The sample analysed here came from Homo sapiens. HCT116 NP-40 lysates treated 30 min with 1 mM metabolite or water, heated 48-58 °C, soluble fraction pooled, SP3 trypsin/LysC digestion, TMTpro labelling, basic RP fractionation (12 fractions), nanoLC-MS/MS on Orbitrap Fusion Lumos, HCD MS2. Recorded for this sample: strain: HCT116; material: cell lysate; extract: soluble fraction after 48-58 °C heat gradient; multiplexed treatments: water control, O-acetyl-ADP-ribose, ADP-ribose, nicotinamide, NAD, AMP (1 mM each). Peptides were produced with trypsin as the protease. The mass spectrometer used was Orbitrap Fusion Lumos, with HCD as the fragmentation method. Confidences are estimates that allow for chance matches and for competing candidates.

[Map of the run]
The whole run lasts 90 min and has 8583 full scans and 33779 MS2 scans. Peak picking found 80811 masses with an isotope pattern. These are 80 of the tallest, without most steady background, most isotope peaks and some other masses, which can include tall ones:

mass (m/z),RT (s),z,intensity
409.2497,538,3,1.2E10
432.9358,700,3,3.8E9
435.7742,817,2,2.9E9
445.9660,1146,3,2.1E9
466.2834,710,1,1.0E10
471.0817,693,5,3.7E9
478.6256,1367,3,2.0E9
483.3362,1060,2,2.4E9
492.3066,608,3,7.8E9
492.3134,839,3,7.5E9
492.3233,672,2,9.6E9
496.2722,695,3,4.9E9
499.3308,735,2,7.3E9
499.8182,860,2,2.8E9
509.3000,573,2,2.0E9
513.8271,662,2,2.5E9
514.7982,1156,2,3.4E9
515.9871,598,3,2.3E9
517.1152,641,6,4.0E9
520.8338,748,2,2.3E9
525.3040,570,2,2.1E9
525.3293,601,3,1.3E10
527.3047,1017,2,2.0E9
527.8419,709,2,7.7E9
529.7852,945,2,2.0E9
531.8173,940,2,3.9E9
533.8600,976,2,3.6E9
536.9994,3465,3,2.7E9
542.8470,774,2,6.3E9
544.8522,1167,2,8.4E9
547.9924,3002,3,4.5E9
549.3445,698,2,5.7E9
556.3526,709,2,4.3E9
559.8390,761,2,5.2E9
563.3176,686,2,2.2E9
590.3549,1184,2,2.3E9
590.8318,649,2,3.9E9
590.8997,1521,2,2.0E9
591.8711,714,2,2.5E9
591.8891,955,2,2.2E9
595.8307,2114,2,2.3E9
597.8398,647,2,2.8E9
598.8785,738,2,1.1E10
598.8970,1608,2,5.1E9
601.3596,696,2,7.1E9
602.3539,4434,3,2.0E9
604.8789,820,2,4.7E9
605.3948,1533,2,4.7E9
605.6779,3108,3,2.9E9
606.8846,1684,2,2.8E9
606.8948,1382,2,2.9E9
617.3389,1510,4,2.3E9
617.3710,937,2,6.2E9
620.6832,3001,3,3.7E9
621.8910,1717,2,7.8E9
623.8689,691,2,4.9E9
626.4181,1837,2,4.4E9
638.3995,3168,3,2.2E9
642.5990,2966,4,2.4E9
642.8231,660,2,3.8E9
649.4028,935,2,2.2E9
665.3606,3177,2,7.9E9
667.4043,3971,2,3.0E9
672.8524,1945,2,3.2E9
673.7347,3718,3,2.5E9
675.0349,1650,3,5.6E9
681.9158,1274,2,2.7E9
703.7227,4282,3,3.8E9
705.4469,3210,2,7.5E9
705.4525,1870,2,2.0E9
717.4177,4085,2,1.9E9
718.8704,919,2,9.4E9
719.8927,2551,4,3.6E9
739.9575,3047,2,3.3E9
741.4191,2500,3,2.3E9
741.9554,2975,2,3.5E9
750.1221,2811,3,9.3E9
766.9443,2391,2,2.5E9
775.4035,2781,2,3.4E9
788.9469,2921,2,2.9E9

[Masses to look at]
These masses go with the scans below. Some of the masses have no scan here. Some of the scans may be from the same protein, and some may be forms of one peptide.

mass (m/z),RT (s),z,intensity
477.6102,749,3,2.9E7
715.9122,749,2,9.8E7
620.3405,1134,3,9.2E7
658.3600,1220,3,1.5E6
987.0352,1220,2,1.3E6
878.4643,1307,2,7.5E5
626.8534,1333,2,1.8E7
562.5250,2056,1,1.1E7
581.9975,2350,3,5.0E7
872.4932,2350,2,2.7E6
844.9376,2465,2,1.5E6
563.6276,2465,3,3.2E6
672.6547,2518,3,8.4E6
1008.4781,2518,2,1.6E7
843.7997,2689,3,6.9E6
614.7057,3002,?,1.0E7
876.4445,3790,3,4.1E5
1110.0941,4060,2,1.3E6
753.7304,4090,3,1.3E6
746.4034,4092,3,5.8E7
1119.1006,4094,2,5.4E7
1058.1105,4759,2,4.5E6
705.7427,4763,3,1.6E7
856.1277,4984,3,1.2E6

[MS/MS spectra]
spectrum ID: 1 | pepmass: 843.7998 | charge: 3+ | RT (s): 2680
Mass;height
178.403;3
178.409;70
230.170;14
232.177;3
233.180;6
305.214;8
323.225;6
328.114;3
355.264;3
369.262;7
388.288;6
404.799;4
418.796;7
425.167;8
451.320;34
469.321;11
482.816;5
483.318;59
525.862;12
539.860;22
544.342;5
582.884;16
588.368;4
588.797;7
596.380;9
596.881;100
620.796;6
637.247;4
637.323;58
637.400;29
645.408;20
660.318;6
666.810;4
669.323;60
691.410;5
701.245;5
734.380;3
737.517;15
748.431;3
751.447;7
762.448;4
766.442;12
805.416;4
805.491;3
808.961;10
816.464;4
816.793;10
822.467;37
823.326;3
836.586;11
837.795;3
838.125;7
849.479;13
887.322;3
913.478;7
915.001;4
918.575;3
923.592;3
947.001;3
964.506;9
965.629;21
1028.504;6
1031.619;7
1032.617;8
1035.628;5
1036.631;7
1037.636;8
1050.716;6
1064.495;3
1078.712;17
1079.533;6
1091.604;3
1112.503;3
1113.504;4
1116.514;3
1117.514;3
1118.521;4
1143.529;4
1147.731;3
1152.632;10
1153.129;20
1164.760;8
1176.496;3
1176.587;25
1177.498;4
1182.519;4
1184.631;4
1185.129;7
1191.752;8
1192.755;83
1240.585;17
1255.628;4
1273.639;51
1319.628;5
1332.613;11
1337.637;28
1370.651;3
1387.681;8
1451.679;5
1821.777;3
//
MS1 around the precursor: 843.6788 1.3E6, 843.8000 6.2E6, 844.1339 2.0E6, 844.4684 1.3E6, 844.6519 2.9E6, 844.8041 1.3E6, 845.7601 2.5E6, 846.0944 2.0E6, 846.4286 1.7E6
Annotation:
305.214  cleaved tag
328.114  internal PDD
369.262  b1++
418.796  b2++
425.167  internal PPDD
451.320  y1
483.318  b3++
539.860  b4++
588.368  b5-NH3++
588.797  y7-CH4SO++
596.881  b5++
620.796  y7++
637.323  y8-CH4SO++
637.400  y2
645.408  b6++
660.318  y8-H2O++
669.323  y8++
701.245  internal PPDDM(ox)E
737.517  b1
748.431  y3-H2O
751.447  b8++
766.442  y3
808.961  b9++
822.467  p-CH4SO+++
836.586  b2
837.795  p-H2O+++
838.125  p-NH3+++
849.479  y4-CH4SO
913.478  y4
947.001  b11++
964.506  y5-CH4SO
965.629  b3
1028.504  y5
1050.716  a4
1078.712  b4
1079.533  y6-CH4SO
1143.529  y6
1164.760  a5
1176.587  y7-CH4SO
1192.755  b5
1240.585  y7
1273.639  y8-CH4SO
1319.628  y8-H2O
1337.637  y8
1387.681  y9-CH4SO
1451.679  y9
First choice: (tmtpro)-K(tmtpro)VEINPPDDM(ox)EWK(tmtpro)
Est. probability: 0.99

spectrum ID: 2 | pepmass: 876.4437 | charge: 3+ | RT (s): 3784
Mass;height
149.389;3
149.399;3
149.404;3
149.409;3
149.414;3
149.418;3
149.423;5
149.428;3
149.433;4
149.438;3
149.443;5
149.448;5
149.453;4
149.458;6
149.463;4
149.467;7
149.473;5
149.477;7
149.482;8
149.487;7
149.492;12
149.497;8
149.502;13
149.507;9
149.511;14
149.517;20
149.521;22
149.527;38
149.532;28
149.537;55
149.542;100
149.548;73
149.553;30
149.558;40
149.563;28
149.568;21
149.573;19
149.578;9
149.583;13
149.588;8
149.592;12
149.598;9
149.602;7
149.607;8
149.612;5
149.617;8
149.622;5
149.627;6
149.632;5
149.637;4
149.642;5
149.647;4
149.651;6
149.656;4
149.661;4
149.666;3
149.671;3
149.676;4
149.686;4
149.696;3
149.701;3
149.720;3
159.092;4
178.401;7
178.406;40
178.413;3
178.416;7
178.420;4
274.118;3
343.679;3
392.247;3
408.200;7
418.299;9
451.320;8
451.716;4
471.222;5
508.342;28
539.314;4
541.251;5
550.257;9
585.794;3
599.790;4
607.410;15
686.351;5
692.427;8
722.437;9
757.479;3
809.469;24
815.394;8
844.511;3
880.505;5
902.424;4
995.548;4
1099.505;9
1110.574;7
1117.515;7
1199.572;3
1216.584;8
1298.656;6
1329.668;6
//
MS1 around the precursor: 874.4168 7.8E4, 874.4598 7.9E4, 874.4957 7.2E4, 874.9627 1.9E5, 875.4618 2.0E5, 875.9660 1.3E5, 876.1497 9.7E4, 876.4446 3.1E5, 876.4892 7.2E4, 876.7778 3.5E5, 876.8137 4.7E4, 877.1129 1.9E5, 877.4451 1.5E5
Annotation:
159.092  Imm-W
392.247  b1
451.320  y1
508.342  y2
539.314  b2
607.410  y3
686.351  b3
722.437  y4
809.469  y5
815.394  b4
902.424  b5
995.548  y6
1099.505  b8-H2O
1110.574  y7
1117.515  b8
1216.584  b9
1298.656  y9
1329.668  b10
First choice: (tmtpro)-SFM(ox)ESGGTVLSTN(deam)WSDVGK(tmtpro)
Est. probability: 0.90

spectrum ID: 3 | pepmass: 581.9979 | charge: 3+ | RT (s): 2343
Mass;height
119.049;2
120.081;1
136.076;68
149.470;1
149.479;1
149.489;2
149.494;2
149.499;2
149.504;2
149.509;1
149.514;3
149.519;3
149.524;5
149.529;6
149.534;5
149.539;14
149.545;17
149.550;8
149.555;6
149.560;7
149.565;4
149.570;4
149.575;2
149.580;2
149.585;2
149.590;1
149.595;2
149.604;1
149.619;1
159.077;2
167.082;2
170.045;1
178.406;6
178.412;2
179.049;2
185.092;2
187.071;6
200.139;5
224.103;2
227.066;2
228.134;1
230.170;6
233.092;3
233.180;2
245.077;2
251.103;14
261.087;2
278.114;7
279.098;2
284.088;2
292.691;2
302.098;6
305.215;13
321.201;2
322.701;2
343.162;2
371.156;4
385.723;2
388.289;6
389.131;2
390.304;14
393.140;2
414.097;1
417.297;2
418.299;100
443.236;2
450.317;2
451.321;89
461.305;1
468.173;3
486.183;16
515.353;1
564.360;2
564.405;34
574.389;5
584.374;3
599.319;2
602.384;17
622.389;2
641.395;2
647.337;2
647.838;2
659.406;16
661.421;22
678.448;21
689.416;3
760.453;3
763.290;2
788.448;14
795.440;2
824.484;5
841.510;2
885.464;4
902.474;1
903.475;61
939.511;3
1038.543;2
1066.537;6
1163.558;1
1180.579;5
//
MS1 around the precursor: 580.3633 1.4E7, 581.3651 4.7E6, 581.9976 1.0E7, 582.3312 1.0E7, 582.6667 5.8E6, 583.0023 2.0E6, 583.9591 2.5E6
Annotation:
136.076  Imm-Y
159.077  internal GE-CO
167.082  internal PS-H2O
185.092  internal PS
187.071  internal GE
200.139  internal NL-CO
227.066  internal ED-H2O
228.134  internal NL
245.077  internal ED
251.103  internal DY-CO
278.114  internal YN
279.098  internal DY
284.088  internal GED-H2O
302.098  internal GED
305.215  cleaved tag
371.156  internal PSGE
389.131  internal SGED
390.304  a1
393.140  internal DYN
418.299  b1
451.321  y1
486.183  internal PSGED
515.353  b2
564.405  y2
574.389  a3
584.374  b3-H2O
602.384  b3
641.395  b4-H2O
659.406  b4
661.421  y3-NH3
678.448  y3
760.453  a5
788.448  b5
824.484  y4-NH3
841.510  y4
885.464  b6-H2O
903.475  b6
939.511  y5-NH3
1038.543  a7
1066.537  b7
1163.558  b8-NH3
1180.579  b8
First choice: (tmtpro)-LPSGEDYNLK(tmtpro)
Est. probability: 0.99

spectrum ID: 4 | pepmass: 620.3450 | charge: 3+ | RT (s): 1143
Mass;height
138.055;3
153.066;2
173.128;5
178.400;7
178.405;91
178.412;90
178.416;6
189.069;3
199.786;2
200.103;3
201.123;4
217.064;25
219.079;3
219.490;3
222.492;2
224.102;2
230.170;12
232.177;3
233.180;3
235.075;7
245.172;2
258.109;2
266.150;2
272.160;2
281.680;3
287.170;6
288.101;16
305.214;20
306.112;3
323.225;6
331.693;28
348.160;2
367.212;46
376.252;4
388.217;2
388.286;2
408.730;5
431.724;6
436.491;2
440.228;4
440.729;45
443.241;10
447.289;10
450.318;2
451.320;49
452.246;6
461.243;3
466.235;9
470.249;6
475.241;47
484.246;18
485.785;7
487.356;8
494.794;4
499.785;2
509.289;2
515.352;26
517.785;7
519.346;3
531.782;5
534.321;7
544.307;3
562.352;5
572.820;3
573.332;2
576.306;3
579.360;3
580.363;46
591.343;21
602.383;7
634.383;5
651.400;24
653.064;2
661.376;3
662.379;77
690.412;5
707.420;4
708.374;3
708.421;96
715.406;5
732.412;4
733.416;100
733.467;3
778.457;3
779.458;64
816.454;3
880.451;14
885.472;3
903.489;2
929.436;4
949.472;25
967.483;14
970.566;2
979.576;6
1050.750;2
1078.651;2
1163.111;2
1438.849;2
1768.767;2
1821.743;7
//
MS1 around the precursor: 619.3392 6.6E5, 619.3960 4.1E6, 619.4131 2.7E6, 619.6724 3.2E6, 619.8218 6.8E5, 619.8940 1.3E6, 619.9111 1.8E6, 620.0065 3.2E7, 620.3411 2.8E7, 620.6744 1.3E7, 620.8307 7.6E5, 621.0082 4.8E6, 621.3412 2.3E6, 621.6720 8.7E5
Annotation:
173.128  internal SL-CO
200.103  internal GAA
201.123  internal SL
217.064  internal M(ox)S-H2O
219.079  internal AM(ox)
235.075  internal M(ox)S
258.109  internal GAE
272.160  internal SLA
281.680  y2-H2O++
288.101  internal AM(ox)S-H2O
305.214  cleaved tag
306.112  internal AM(ox)S
348.160  internal M(ox)SL
376.252  b1
447.289  b2
451.320  y1
534.321  b3
562.352  y2-H2O
573.332  b4-H2O
580.363  y2
591.343  b4
634.383  a5
651.400  y3
662.379  b5
690.412  y4-H2O
708.421  y4
715.406  b6-H2O
733.416  b6
779.458  y5
816.454  b7-CH4SO
880.451  b7
903.489  b8-CH4SO
949.472  b8-H2O
967.483  b8
979.576  y7
First choice: (tmtpro)-AASGAAM(ox)SLAGAEK(tmtpro)
Est. probability: 0.99

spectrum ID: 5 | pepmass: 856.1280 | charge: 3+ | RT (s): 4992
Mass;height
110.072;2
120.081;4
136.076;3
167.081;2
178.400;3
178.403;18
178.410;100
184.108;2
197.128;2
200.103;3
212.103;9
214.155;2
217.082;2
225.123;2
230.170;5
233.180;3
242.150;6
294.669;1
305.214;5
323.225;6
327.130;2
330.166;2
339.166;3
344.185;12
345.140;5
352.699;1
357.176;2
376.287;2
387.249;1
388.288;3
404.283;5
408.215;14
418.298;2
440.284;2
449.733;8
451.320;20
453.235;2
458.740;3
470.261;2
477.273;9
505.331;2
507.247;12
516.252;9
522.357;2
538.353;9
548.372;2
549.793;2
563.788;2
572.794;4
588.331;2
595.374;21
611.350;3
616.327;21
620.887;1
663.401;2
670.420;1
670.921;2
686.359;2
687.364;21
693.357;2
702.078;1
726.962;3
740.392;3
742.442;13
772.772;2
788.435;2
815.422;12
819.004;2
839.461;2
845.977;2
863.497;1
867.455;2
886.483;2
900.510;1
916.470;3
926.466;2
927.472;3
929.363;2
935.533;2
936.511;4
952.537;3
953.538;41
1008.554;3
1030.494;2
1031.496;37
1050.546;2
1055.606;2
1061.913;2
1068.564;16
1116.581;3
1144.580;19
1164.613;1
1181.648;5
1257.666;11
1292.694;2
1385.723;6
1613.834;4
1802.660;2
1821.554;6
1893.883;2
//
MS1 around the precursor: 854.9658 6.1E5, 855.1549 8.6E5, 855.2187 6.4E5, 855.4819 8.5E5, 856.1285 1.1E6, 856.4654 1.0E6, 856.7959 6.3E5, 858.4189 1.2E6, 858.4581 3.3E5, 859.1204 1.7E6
Annotation:
120.081  Imm-F
184.108  internal PN-CO
200.103  internal AQ
212.103  internal PN
214.155  internal LQ-CO
217.082  internal TD
242.150  internal LQ
305.214  cleaved tag
327.130  internal DPN
330.166  internal TDL
345.140  internal QTD
357.176  internal QID
451.320  y1
470.261  internal DLLQ
477.273  y6++
538.353  y2
588.331  a3
595.374  y3
616.327  b3
687.364  b4
742.442  y4
815.422  b5
839.461  y5-NH3
916.470  b6
935.533  y6-H2O
936.511  y6-NH3
953.538  y6
1031.496  b7
1050.546  y7-H2O
1068.564  y7
1116.581  a8
1144.580  b8
1164.613  y8-NH3
1181.648  y8
1257.666  b9
1385.723  b10
1613.834  b12
First choice: (tmtpro)-D(-h2o)DVAQTDLLQIDPNFGSK(tmtpro)
Est. probability: 0.45
Could also be: (tmtpro)-DD(-h2o)VAQTDLLQIDPNFGSK(tmtpro) (prob. 0.45)
Localization is not certain.

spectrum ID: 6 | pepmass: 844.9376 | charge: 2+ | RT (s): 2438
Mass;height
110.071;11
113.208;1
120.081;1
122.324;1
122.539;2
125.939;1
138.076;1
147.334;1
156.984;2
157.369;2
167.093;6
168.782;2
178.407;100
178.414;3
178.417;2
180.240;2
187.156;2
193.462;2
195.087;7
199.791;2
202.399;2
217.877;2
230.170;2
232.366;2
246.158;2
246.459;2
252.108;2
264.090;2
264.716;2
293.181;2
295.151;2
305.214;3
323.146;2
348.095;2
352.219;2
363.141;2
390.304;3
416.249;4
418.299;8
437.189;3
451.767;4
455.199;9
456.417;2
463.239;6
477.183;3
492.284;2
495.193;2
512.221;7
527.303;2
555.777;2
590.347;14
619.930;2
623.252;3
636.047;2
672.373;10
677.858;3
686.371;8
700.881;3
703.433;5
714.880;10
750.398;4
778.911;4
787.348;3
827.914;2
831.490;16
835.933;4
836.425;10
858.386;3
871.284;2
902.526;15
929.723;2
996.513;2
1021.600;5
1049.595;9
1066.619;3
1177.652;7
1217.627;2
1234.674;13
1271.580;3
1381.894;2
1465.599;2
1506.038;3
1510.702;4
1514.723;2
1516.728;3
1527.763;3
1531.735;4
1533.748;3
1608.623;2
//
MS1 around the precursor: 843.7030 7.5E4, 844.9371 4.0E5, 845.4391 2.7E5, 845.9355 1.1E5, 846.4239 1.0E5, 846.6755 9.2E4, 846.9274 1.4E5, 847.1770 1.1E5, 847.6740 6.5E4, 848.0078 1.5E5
Annotation:
110.071  Imm-H
120.081  Imm-F
167.093  internal GH-CO
195.087  internal GH
252.108  internal GHG
305.214  cleaved tag
323.146  internal QGH
390.304  a1
418.299  b1
455.199  y5
495.193  y6-NH3
512.221  y6
590.347  b3
623.252  y7-NH3
677.858  b10-NH3++
686.371  b10++
703.433  b4
714.880  b11++
750.398  b12++
778.911  b13++
787.348  y8
831.490  b5
835.933  p-H2O++
836.425  p-NH3++
858.386  y9
902.526  b6
1021.600  a7
1049.595  b7
1177.652  b8
1234.674  b9
1271.580  y13
First choice: (tmtpro)-IGDLQAFQGHGAGN
Est. probability: 0.99

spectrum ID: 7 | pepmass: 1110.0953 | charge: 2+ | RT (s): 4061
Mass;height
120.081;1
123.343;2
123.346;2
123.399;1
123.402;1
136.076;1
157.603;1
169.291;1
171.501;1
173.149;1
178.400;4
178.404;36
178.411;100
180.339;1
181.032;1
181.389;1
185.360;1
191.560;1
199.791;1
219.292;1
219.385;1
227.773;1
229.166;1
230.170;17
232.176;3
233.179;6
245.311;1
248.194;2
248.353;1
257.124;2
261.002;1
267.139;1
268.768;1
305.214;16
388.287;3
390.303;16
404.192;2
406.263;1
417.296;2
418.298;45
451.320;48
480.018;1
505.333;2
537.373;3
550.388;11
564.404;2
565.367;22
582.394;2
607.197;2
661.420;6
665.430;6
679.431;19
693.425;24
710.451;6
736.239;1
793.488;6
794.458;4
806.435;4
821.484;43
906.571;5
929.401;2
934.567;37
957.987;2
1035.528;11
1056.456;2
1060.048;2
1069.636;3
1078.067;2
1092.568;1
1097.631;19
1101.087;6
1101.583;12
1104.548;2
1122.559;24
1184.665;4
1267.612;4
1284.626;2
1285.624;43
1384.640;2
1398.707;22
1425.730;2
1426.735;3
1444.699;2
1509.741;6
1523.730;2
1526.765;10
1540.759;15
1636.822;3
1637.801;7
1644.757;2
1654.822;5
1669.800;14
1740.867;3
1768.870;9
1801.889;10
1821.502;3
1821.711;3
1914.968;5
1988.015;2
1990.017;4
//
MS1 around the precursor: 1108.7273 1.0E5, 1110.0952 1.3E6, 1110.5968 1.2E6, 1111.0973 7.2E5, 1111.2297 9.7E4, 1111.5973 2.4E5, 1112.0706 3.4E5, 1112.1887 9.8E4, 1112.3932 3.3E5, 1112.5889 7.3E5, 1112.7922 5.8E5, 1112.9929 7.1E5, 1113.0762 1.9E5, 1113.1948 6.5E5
Annotation:
120.081  Imm-F
136.076  Imm-Y
257.124  internal QQ
305.214  cleaved tag
390.303  a1
404.192  internal FQQ
418.298  b1
451.320  y1
537.373  a2
550.388  y2
565.367  b2
661.420  y3-H2O
665.430  a3
679.431  y3
693.425  b3
793.488  a4
794.458  y4
821.484  b4
906.571  a5
934.567  b5
1035.528  y7
1069.636  a6
1097.631  b6
1101.087  p-H2O++
1101.583  p-NH3++
1104.548  y8-H2O
1122.559  y8
1184.665  b7
1267.612  y9-H2O
1285.624  y9
1398.707  y10
1425.730  b10
1426.735  b10 isotope
1509.741  y11-NH3
1523.730  b11-NH3
1526.765  y11
1540.759  b11
1636.822  y12-H2O
1637.801  y12-NH3
1654.822  y12
1669.800  b12
1740.867  a13
1768.870  b13
1801.889  y13
First choice: (tmtpro)-LFQQIYSD(-h2o)GSDEVK(tmtpro)
Est. probability: 0.55
Could also be: (tmtpro)-LFQQIYSDGS(-h2o)DEVK(tmtpro) (prob. 0.35); other (prob. 0.10)
Localization is not certain.

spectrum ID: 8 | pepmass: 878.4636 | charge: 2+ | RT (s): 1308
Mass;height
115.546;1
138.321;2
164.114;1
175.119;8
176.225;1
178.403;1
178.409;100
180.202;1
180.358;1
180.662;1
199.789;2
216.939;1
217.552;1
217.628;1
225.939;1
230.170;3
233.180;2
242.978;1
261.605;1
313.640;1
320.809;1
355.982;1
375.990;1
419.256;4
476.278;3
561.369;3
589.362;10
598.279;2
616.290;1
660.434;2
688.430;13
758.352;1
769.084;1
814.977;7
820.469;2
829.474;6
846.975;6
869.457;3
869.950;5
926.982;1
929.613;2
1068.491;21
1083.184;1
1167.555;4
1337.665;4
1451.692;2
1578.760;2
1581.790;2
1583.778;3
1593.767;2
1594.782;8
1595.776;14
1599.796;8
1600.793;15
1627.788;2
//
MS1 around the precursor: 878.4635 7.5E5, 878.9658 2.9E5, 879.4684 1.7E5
Annotation:
175.119  y1
419.256  b1
476.278  b2
561.369  a3
589.362  b3
660.434  a4
688.430  b4
869.457  p-H2O++
869.950  p-NH3++
1068.491  y10
1167.555  y11
1337.665  y13
1581.790  b13
First choice: (tmtpro)-NGLVPSSSGTVYDR
Est. probability: 0.65
Could also be: other (prob. 0.35)

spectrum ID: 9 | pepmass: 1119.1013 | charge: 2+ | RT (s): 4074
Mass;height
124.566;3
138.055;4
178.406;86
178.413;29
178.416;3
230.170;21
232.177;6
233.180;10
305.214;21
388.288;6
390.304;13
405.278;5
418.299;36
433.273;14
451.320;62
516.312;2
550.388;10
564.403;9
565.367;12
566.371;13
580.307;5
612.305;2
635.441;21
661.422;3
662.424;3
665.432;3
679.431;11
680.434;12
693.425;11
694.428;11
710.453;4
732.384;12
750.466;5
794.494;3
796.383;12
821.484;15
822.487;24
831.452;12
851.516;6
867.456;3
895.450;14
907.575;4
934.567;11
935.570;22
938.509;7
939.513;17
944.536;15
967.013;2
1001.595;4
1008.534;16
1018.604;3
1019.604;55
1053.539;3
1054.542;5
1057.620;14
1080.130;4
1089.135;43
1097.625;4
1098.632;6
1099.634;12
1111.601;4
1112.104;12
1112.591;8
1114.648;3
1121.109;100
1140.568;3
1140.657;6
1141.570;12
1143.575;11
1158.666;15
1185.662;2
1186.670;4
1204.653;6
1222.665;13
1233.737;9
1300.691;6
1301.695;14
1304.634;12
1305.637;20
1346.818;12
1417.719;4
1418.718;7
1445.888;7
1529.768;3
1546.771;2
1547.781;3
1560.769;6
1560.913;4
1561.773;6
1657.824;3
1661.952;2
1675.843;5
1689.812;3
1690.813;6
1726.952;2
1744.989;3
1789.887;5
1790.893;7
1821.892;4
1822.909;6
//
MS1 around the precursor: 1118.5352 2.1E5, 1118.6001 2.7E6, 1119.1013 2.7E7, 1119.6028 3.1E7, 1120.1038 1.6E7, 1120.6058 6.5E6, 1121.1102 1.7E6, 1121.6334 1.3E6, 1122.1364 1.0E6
Annotation:
305.214  cleaved tag
390.304  a1
418.299  b1
451.320  y1
550.388  y2
565.367  b2
661.422  y3-H2O
665.432  a3
679.431  y3
693.425  b3
821.484  b4
934.567  b5
938.509  y6
1053.539  y7
1097.625  b6
1140.568  y8
First choice: (tmtpro)-LFQQIYSDGSDEVK(tmtpro)
Est. probability: 0.99

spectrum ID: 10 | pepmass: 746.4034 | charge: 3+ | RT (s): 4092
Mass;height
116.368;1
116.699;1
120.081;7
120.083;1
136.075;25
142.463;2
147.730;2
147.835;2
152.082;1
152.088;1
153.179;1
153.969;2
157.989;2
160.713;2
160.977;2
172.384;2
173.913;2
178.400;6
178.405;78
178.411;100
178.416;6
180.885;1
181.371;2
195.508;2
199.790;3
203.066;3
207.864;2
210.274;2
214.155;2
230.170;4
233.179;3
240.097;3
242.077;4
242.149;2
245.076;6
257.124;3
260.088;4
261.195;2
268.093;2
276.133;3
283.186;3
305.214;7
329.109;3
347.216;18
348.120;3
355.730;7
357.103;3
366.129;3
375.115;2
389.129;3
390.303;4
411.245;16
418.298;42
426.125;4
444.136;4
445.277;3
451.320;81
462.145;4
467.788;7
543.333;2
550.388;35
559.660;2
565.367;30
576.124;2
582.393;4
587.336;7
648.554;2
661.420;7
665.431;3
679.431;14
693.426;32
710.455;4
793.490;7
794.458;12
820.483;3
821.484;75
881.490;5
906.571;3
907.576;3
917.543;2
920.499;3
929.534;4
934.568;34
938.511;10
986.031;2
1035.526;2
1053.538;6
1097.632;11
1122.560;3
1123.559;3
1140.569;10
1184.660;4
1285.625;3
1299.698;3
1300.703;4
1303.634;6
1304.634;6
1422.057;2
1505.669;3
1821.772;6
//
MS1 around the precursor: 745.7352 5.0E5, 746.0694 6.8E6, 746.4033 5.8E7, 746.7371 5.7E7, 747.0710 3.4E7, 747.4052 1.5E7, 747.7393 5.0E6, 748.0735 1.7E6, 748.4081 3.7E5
Same neutral mass as scan 9, at another charge and at about the same time. Shared peaks include scan 9's b5, b6, y1, y2, y3, y6, y7 and y8.
Annotation:
120.081  Imm-F
136.075  Imm-Y
203.066  internal SD
214.155  internal QI-CO
242.077  internal SDG-H2O
242.149  internal QI
245.076  internal DE
257.124  internal QQ
260.088  internal SDG
276.133  internal FQ
305.214  cleaved tag
348.120  internal YSD-H2O
366.129  internal YSD
375.115  internal DGSD
389.129  internal GSDE
390.303  a1
418.298  b1
451.320  y1
550.388  y2
565.367  b2
661.420  y3-H2O
665.431  a3
679.431  y3
693.426  b3
793.490  a4
794.458  y4
821.484  b4
881.490  y5
906.571  a5
907.576  a5 isotope
917.543  b5-NH3
920.499  y6-H2O
934.568  b5
938.511  y6
1035.526  y7-H2O
1053.538  y7
1097.632  b6
1122.560  y8-H2O
1123.559  y8-H2O isotope
1140.569  y8
1184.660  b7
1285.625  y9-H2O
1299.698  b8
1300.703  b8 isotope
1303.634  y9
1304.634  y9 isotope
First choice: (tmtpro)-LFQQIYSDGSDEVK(tmtpro)
Est. probability: 0.99

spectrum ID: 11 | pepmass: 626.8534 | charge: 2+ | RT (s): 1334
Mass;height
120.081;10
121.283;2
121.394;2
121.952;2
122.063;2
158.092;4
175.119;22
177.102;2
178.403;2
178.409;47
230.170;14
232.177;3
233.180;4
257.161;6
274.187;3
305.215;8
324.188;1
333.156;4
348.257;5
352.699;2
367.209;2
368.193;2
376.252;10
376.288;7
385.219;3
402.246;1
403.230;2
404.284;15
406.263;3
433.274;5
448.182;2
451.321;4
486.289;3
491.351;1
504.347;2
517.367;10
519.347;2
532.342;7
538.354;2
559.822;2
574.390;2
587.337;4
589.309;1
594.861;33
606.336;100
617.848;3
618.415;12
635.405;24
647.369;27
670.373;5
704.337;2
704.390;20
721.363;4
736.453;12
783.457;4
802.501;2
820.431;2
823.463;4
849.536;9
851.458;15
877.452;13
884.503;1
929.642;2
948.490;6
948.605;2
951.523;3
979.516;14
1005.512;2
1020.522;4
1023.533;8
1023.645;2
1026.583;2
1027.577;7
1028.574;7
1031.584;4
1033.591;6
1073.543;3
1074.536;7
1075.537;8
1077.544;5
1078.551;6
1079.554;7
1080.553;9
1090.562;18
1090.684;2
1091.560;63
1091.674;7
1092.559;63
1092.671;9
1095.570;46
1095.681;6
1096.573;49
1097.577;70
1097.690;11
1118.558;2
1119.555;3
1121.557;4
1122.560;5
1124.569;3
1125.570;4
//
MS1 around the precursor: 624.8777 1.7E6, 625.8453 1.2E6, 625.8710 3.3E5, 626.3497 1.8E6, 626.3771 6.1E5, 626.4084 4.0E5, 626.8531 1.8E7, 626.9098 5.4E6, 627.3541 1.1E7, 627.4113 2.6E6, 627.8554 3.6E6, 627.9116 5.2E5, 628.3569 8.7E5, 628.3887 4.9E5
Annotation:
120.081  Imm-F
158.092  y1-NH3
175.119  y1
257.161  y2-NH3
274.187  y2
305.215  cleaved tag
333.156  internal GFQ
348.257  a1
376.252  b1
385.219  y3-NH3
402.246  y3
433.274  b2
448.182  internal DGFQ
504.347  a3
532.342  b3
589.309  y5-NH3
606.336  y5
617.848  p-H2O++
647.369  b4
704.337  y6-NH3
704.390  b5
721.363  y6
820.431  y7
823.463  a6
851.458  b6
877.452  y8
951.523  a7
979.516  b7
First choice: (tmtpro)-AGVDGFQVR
Est. probability: 0.99

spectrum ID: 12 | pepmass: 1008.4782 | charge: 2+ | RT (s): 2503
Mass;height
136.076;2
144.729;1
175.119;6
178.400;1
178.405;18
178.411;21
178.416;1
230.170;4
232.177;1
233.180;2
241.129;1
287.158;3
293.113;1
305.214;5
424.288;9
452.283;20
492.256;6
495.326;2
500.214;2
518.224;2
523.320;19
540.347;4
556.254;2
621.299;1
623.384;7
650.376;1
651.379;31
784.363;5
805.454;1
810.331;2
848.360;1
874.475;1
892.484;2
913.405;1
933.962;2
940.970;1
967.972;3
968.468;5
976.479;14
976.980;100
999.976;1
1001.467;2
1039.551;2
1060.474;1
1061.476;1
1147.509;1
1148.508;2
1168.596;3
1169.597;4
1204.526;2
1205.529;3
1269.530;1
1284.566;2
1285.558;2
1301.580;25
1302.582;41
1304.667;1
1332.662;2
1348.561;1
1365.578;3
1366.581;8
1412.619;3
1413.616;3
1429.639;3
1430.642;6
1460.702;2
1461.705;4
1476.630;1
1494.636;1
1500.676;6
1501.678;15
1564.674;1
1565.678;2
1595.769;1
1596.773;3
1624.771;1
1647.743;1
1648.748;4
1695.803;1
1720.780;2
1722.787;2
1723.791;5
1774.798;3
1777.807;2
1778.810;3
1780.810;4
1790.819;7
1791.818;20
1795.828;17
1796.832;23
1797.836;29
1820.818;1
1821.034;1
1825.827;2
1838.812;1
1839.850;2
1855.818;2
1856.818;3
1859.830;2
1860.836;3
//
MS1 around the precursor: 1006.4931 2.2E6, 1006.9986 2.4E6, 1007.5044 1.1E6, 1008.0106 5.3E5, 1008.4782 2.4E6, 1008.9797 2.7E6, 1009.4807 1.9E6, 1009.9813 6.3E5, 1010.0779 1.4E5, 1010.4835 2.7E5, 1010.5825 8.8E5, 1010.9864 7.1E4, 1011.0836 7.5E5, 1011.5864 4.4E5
Annotation:
136.076  Imm-Y
175.119  y1
305.214  cleaved tag
424.288  a1
452.283  b1
492.256  y4-CH4SO
495.326  a2
523.320  b2
556.254  y4
621.299  y5-CH4SO
623.384  a3
651.379  b3
784.363  y6-CH4SO
805.454  b5
848.360  y6
874.475  b6-H2O
892.484  b6
913.405  y7-CH4SO
976.479  p-CH4SO++
1039.551  b7
1060.474  y8-CH4SO
1061.476  y8-CH4SO isotope
1147.509  y9-CH4SO
1168.596  b8
1169.597  b8 isotope
1204.526  y10-CH4SO
1301.580  y11-CH4SO
1348.561  y11-NH3
1365.578  y11
1429.639  y12-CH4SO
1460.702  b10
1500.676  y13-CH4SO
1564.674  y13
1565.678  y13 isotope
First choice: (tmtpro)-FAQPGSFEYEYAM(ox)R
Est. probability: 0.99

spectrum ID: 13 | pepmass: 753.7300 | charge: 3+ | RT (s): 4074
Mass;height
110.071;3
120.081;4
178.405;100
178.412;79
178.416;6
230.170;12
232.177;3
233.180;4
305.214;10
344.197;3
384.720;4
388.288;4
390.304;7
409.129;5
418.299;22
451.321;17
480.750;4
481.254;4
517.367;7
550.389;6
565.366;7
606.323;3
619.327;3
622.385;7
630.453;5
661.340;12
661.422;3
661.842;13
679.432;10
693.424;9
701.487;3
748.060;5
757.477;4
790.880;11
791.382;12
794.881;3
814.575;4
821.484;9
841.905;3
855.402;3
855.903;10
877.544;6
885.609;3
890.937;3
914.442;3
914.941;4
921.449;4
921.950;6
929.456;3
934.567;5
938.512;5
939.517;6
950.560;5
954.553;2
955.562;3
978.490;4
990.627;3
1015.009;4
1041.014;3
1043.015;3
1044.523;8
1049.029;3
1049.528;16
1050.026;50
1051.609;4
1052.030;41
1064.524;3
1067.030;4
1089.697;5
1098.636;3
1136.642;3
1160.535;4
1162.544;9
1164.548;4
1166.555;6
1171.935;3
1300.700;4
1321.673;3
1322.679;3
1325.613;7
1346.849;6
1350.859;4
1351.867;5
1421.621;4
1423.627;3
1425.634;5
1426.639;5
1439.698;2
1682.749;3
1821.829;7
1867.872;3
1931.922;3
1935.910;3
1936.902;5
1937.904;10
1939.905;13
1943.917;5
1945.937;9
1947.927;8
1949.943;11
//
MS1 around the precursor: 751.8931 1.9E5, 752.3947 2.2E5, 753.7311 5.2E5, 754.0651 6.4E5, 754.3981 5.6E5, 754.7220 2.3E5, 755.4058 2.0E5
Against scan 10, the neutral mass is about 21.98 Da heavier. Shared peaks include scan 10's b2, b3, b4, b5, y1, y2, y3 and y6. Moved by the same mass: that scan's b8 to 1321.673, y8 to 1162.544, y9 to 1325.613.
Annotation:
120.081  Imm-F
305.214  cleaved tag
390.304  a1
418.299  b1
451.321  y1
550.389  y2
565.366  b2
661.422  y3-H2O
679.432  y3
693.424  b3
748.060  p-NH3+++
821.484  b4
921.449  y13++
921.950  y13++ isotope
934.567  b5
938.512  y6
939.517  y6 isotope
1162.544  y8
1321.673  b8
1322.679  b8 isotope
1325.613  y9
First choice: (tmtpro)-LFQQIYSDGSDEVK(tmtpro) with a sodium ion in place of a proton (+21.982 Da); the site is not settled
Est. probability: 0.90

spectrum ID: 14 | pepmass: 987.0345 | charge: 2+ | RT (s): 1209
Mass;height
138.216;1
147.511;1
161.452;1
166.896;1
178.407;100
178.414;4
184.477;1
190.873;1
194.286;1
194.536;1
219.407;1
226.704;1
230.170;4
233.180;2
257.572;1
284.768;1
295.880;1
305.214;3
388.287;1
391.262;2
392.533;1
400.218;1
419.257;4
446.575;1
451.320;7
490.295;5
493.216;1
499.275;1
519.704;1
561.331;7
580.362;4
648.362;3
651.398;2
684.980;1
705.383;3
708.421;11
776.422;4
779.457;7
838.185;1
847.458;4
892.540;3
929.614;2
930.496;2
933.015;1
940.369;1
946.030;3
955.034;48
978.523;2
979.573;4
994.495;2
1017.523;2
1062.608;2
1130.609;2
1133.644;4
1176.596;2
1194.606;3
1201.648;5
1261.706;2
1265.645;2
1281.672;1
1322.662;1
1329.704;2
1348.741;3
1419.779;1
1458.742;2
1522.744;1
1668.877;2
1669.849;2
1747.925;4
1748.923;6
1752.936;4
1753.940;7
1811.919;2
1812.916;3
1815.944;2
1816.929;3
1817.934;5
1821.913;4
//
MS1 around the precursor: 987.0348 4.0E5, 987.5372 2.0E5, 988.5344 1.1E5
Compared with scan 4, this peptide measures about 114.04 Da heavier. Recurring here: that scan's y1, y2, y3, y4, y5 and y7. Shifted by that mass: scan 4's b1 to 490.295 (b2 here), b2 to 561.331 (b3 here), b3 to 648.362 (b4 here), b4 to 705.383 (b5 here), b5 to 776.422 (b6 here).
Annotation:
305.214  cleaved tag
391.262  a1
419.257  b1
451.320  y1
490.295  b2
561.331  b3
580.362  y2
648.362  b4
651.398  y3
705.383  b5
708.421  y4
776.422  b6
779.457  y5
847.458  b7
892.540  y6
930.496  b8-CH4SO
955.034  p-CH4SO++
978.523  p-NH3++
979.573  y7
994.495  b8
1017.523  b9-CH4SO
1062.608  y8-CH4SO
1130.609  b10-CH4SO
1133.644  y9-CH4SO
1176.596  b10-H2O
1194.606  b10
1201.648  b11-CH4SO
1261.706  y11-CH4SO
1265.645  b11
1322.662  b12
1329.704  b13-CH4SO
1348.741  y12-CH4SO
1419.779  y13-CH4SO
1458.742  b14-CH4SO
1522.744  b14
First choice: (tmtpro)-NAASGAAM(ox)SLAGAEK(tmtpro)
Est. probability: 0.99

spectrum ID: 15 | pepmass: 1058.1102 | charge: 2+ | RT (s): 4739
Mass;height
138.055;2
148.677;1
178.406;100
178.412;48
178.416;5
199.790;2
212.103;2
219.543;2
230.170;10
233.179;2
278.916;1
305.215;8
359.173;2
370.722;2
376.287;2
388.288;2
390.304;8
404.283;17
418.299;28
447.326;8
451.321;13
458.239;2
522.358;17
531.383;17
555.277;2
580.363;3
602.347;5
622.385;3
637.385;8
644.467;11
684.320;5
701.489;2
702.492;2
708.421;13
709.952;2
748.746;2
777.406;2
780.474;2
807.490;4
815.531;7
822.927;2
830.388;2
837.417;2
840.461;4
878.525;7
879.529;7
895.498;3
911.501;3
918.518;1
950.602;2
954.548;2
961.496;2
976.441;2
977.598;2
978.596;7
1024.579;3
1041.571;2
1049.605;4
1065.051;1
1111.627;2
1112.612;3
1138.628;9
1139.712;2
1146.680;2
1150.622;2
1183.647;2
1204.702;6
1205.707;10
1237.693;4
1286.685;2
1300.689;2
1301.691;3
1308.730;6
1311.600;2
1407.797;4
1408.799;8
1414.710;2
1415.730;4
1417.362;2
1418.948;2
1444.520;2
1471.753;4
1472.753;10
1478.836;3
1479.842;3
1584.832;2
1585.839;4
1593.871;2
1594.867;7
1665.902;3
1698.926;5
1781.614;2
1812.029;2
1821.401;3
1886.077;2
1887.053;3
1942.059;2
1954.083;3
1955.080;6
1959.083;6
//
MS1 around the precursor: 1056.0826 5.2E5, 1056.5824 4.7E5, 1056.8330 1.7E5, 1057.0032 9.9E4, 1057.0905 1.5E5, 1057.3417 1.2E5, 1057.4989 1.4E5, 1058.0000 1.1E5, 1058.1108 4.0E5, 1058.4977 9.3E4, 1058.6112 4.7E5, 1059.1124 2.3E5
Annotation:
305.215  cleaved tag
390.304  a1
418.299  b1
451.321  y1
522.358  y2
531.383  b2
637.385  y3
644.467  b3
701.489  b4
708.421  y4
807.490  y5
815.531  b5
840.461  y13-H2O++
878.525  y6
879.529  y6 isotope
950.602  a6
977.598  y7
978.596  b6
1049.605  p-NH3++
1138.628  b7
1237.693  b8
1300.689  y9
1301.691  y9 isotope
1308.730  b9
1407.797  b10
1471.753  y11
1478.836  b11
1479.842  b11 isotope
1584.832  y12
1585.839  y12 isotope
1593.871  b12
First choice: (tmtpro)-ILLGNYC(cam)VAVADAK(tmtpro)
Est. probability: 0.99

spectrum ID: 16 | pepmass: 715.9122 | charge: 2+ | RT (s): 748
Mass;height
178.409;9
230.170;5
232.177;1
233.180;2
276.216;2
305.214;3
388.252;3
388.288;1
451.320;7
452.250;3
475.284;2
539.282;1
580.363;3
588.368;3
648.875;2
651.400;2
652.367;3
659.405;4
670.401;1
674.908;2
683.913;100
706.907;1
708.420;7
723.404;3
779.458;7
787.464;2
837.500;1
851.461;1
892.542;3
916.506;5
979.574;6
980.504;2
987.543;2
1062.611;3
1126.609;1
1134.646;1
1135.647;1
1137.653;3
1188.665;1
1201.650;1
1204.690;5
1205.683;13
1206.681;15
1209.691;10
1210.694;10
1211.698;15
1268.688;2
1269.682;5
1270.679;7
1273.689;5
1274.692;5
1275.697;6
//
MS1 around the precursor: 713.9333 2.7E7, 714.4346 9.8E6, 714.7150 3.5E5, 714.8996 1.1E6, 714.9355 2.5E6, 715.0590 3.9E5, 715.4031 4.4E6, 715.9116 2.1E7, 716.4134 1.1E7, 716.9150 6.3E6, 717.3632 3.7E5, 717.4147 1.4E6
Against scan 4, this peptide measures about 428.20 Da lighter. Shared peaks include scan 4's y1, y2, y3, y4, y5 and y7. Shifted by that mass: that scan's b7 to 452.250 (b1 here), b8 to 539.282 (b2 here).
Annotation:
305.214  cleaved tag
451.320  y1
452.250  b1
475.284  b2-CH4SO
539.282  b2
580.363  y2
588.368  b3-CH4SO
651.400  y3
652.367  b3
659.405  b4-CH4SO
683.913  p-CH4SO++
706.907  p-H2O++
708.420  y4
723.404  b4
779.458  y5
787.464  b6-CH4SO
851.461  b6
892.542  y6
916.506  b7-CH4SO
979.574  y7
980.504  b7
First choice: (tmtpro)-M(ox)SLAGAEK(tmtpro)
Est. probability: 0.99

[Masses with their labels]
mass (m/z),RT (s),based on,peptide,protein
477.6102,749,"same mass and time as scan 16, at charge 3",(tmtpro)-M(ox)SLAGAEK(tmtpro),SLC3A2
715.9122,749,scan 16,(tmtpro)-M(ox)SLAGAEK(tmtpro),SLC3A2
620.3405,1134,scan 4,(tmtpro)-AASGAAM(ox)SLAGAEK(tmtpro),SLC3A2
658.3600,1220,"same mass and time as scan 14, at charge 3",(tmtpro)-NAASGAAM(ox)SLAGAEK(tmtpro),SLC3A2
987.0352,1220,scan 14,(tmtpro)-NAASGAAM(ox)SLAGAEK(tmtpro),SLC3A2
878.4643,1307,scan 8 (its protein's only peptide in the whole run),(tmtpro)-NGLVPSSSGTVYDR (uncertain),"MTF1, if the peptide is right (rests on one peptide)"
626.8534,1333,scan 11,(tmtpro)-AGVDGFQVR,SLC3A2
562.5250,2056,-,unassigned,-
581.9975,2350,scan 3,(tmtpro)-LPSGEDYNLK(tmtpro),SUGT1
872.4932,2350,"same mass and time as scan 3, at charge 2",(tmtpro)-LPSGEDYNLK(tmtpro),SUGT1
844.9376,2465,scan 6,(tmtpro)-IGDLQAFQGHGAGN,SLC3A2
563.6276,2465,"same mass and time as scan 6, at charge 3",(tmtpro)-IGDLQAFQGHGAGN,SLC3A2
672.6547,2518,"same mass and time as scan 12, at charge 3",(tmtpro)-FAQPGSFEYEYAM(ox)R,NONO
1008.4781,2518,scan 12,(tmtpro)-FAQPGSFEYEYAM(ox)R,NONO
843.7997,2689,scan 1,(tmtpro)-K(tmtpro)VEINPPDDM(ox)EWK(tmtpro),SUGT1
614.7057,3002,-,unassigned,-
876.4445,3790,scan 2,(tmtpro)-SFM(ox)ESGGTVLSTN(deam)WSDVGK(tmtpro),SUGT1
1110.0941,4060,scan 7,(tmtpro)-LFQQIYSD(-h2o)GSDEVK(tmtpro) (site uncertain),SUGT1
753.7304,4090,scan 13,(tmtpro)-LFQQIYSDGSDEVK(tmtpro) with a sodium ion in place of a proton (+21.982 Da) (unlocalised),SUGT1
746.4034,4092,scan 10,(tmtpro)-LFQQIYSDGSDEVK(tmtpro),SUGT1
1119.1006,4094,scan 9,(tmtpro)-LFQQIYSDGSDEVK(tmtpro),SUGT1
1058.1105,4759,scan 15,(tmtpro)-ILLGNYC(cam)VAVADAK(tmtpro),SUGT1
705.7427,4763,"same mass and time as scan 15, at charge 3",(tmtpro)-ILLGNYC(cam)VAVADAK(tmtpro),SUGT1
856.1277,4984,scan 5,(tmtpro)-D(-h2o)DVAQTDLLQIDPNFGSK(tmtpro) (site uncertain),SLC3A2

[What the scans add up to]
- Scans 1, 2, 3, 7, 9, 10, 13 and 15: 5 peptides of Protein SGT1 homolog (SUGT1, Q9Y2Z0). These scans cover residues 56-69, 212-221, 312-325, 331-349 and 351-363 of its 365 residues.
- Scans 4, 5, 6, 11, 14 and 16: 6 peptides of Amino acid transporter heavy chain SLC3A2 (SLC3A2, P08195). These scans cover residues 126-140, 227-240, 270-287 and 340-348 of its 630 residues.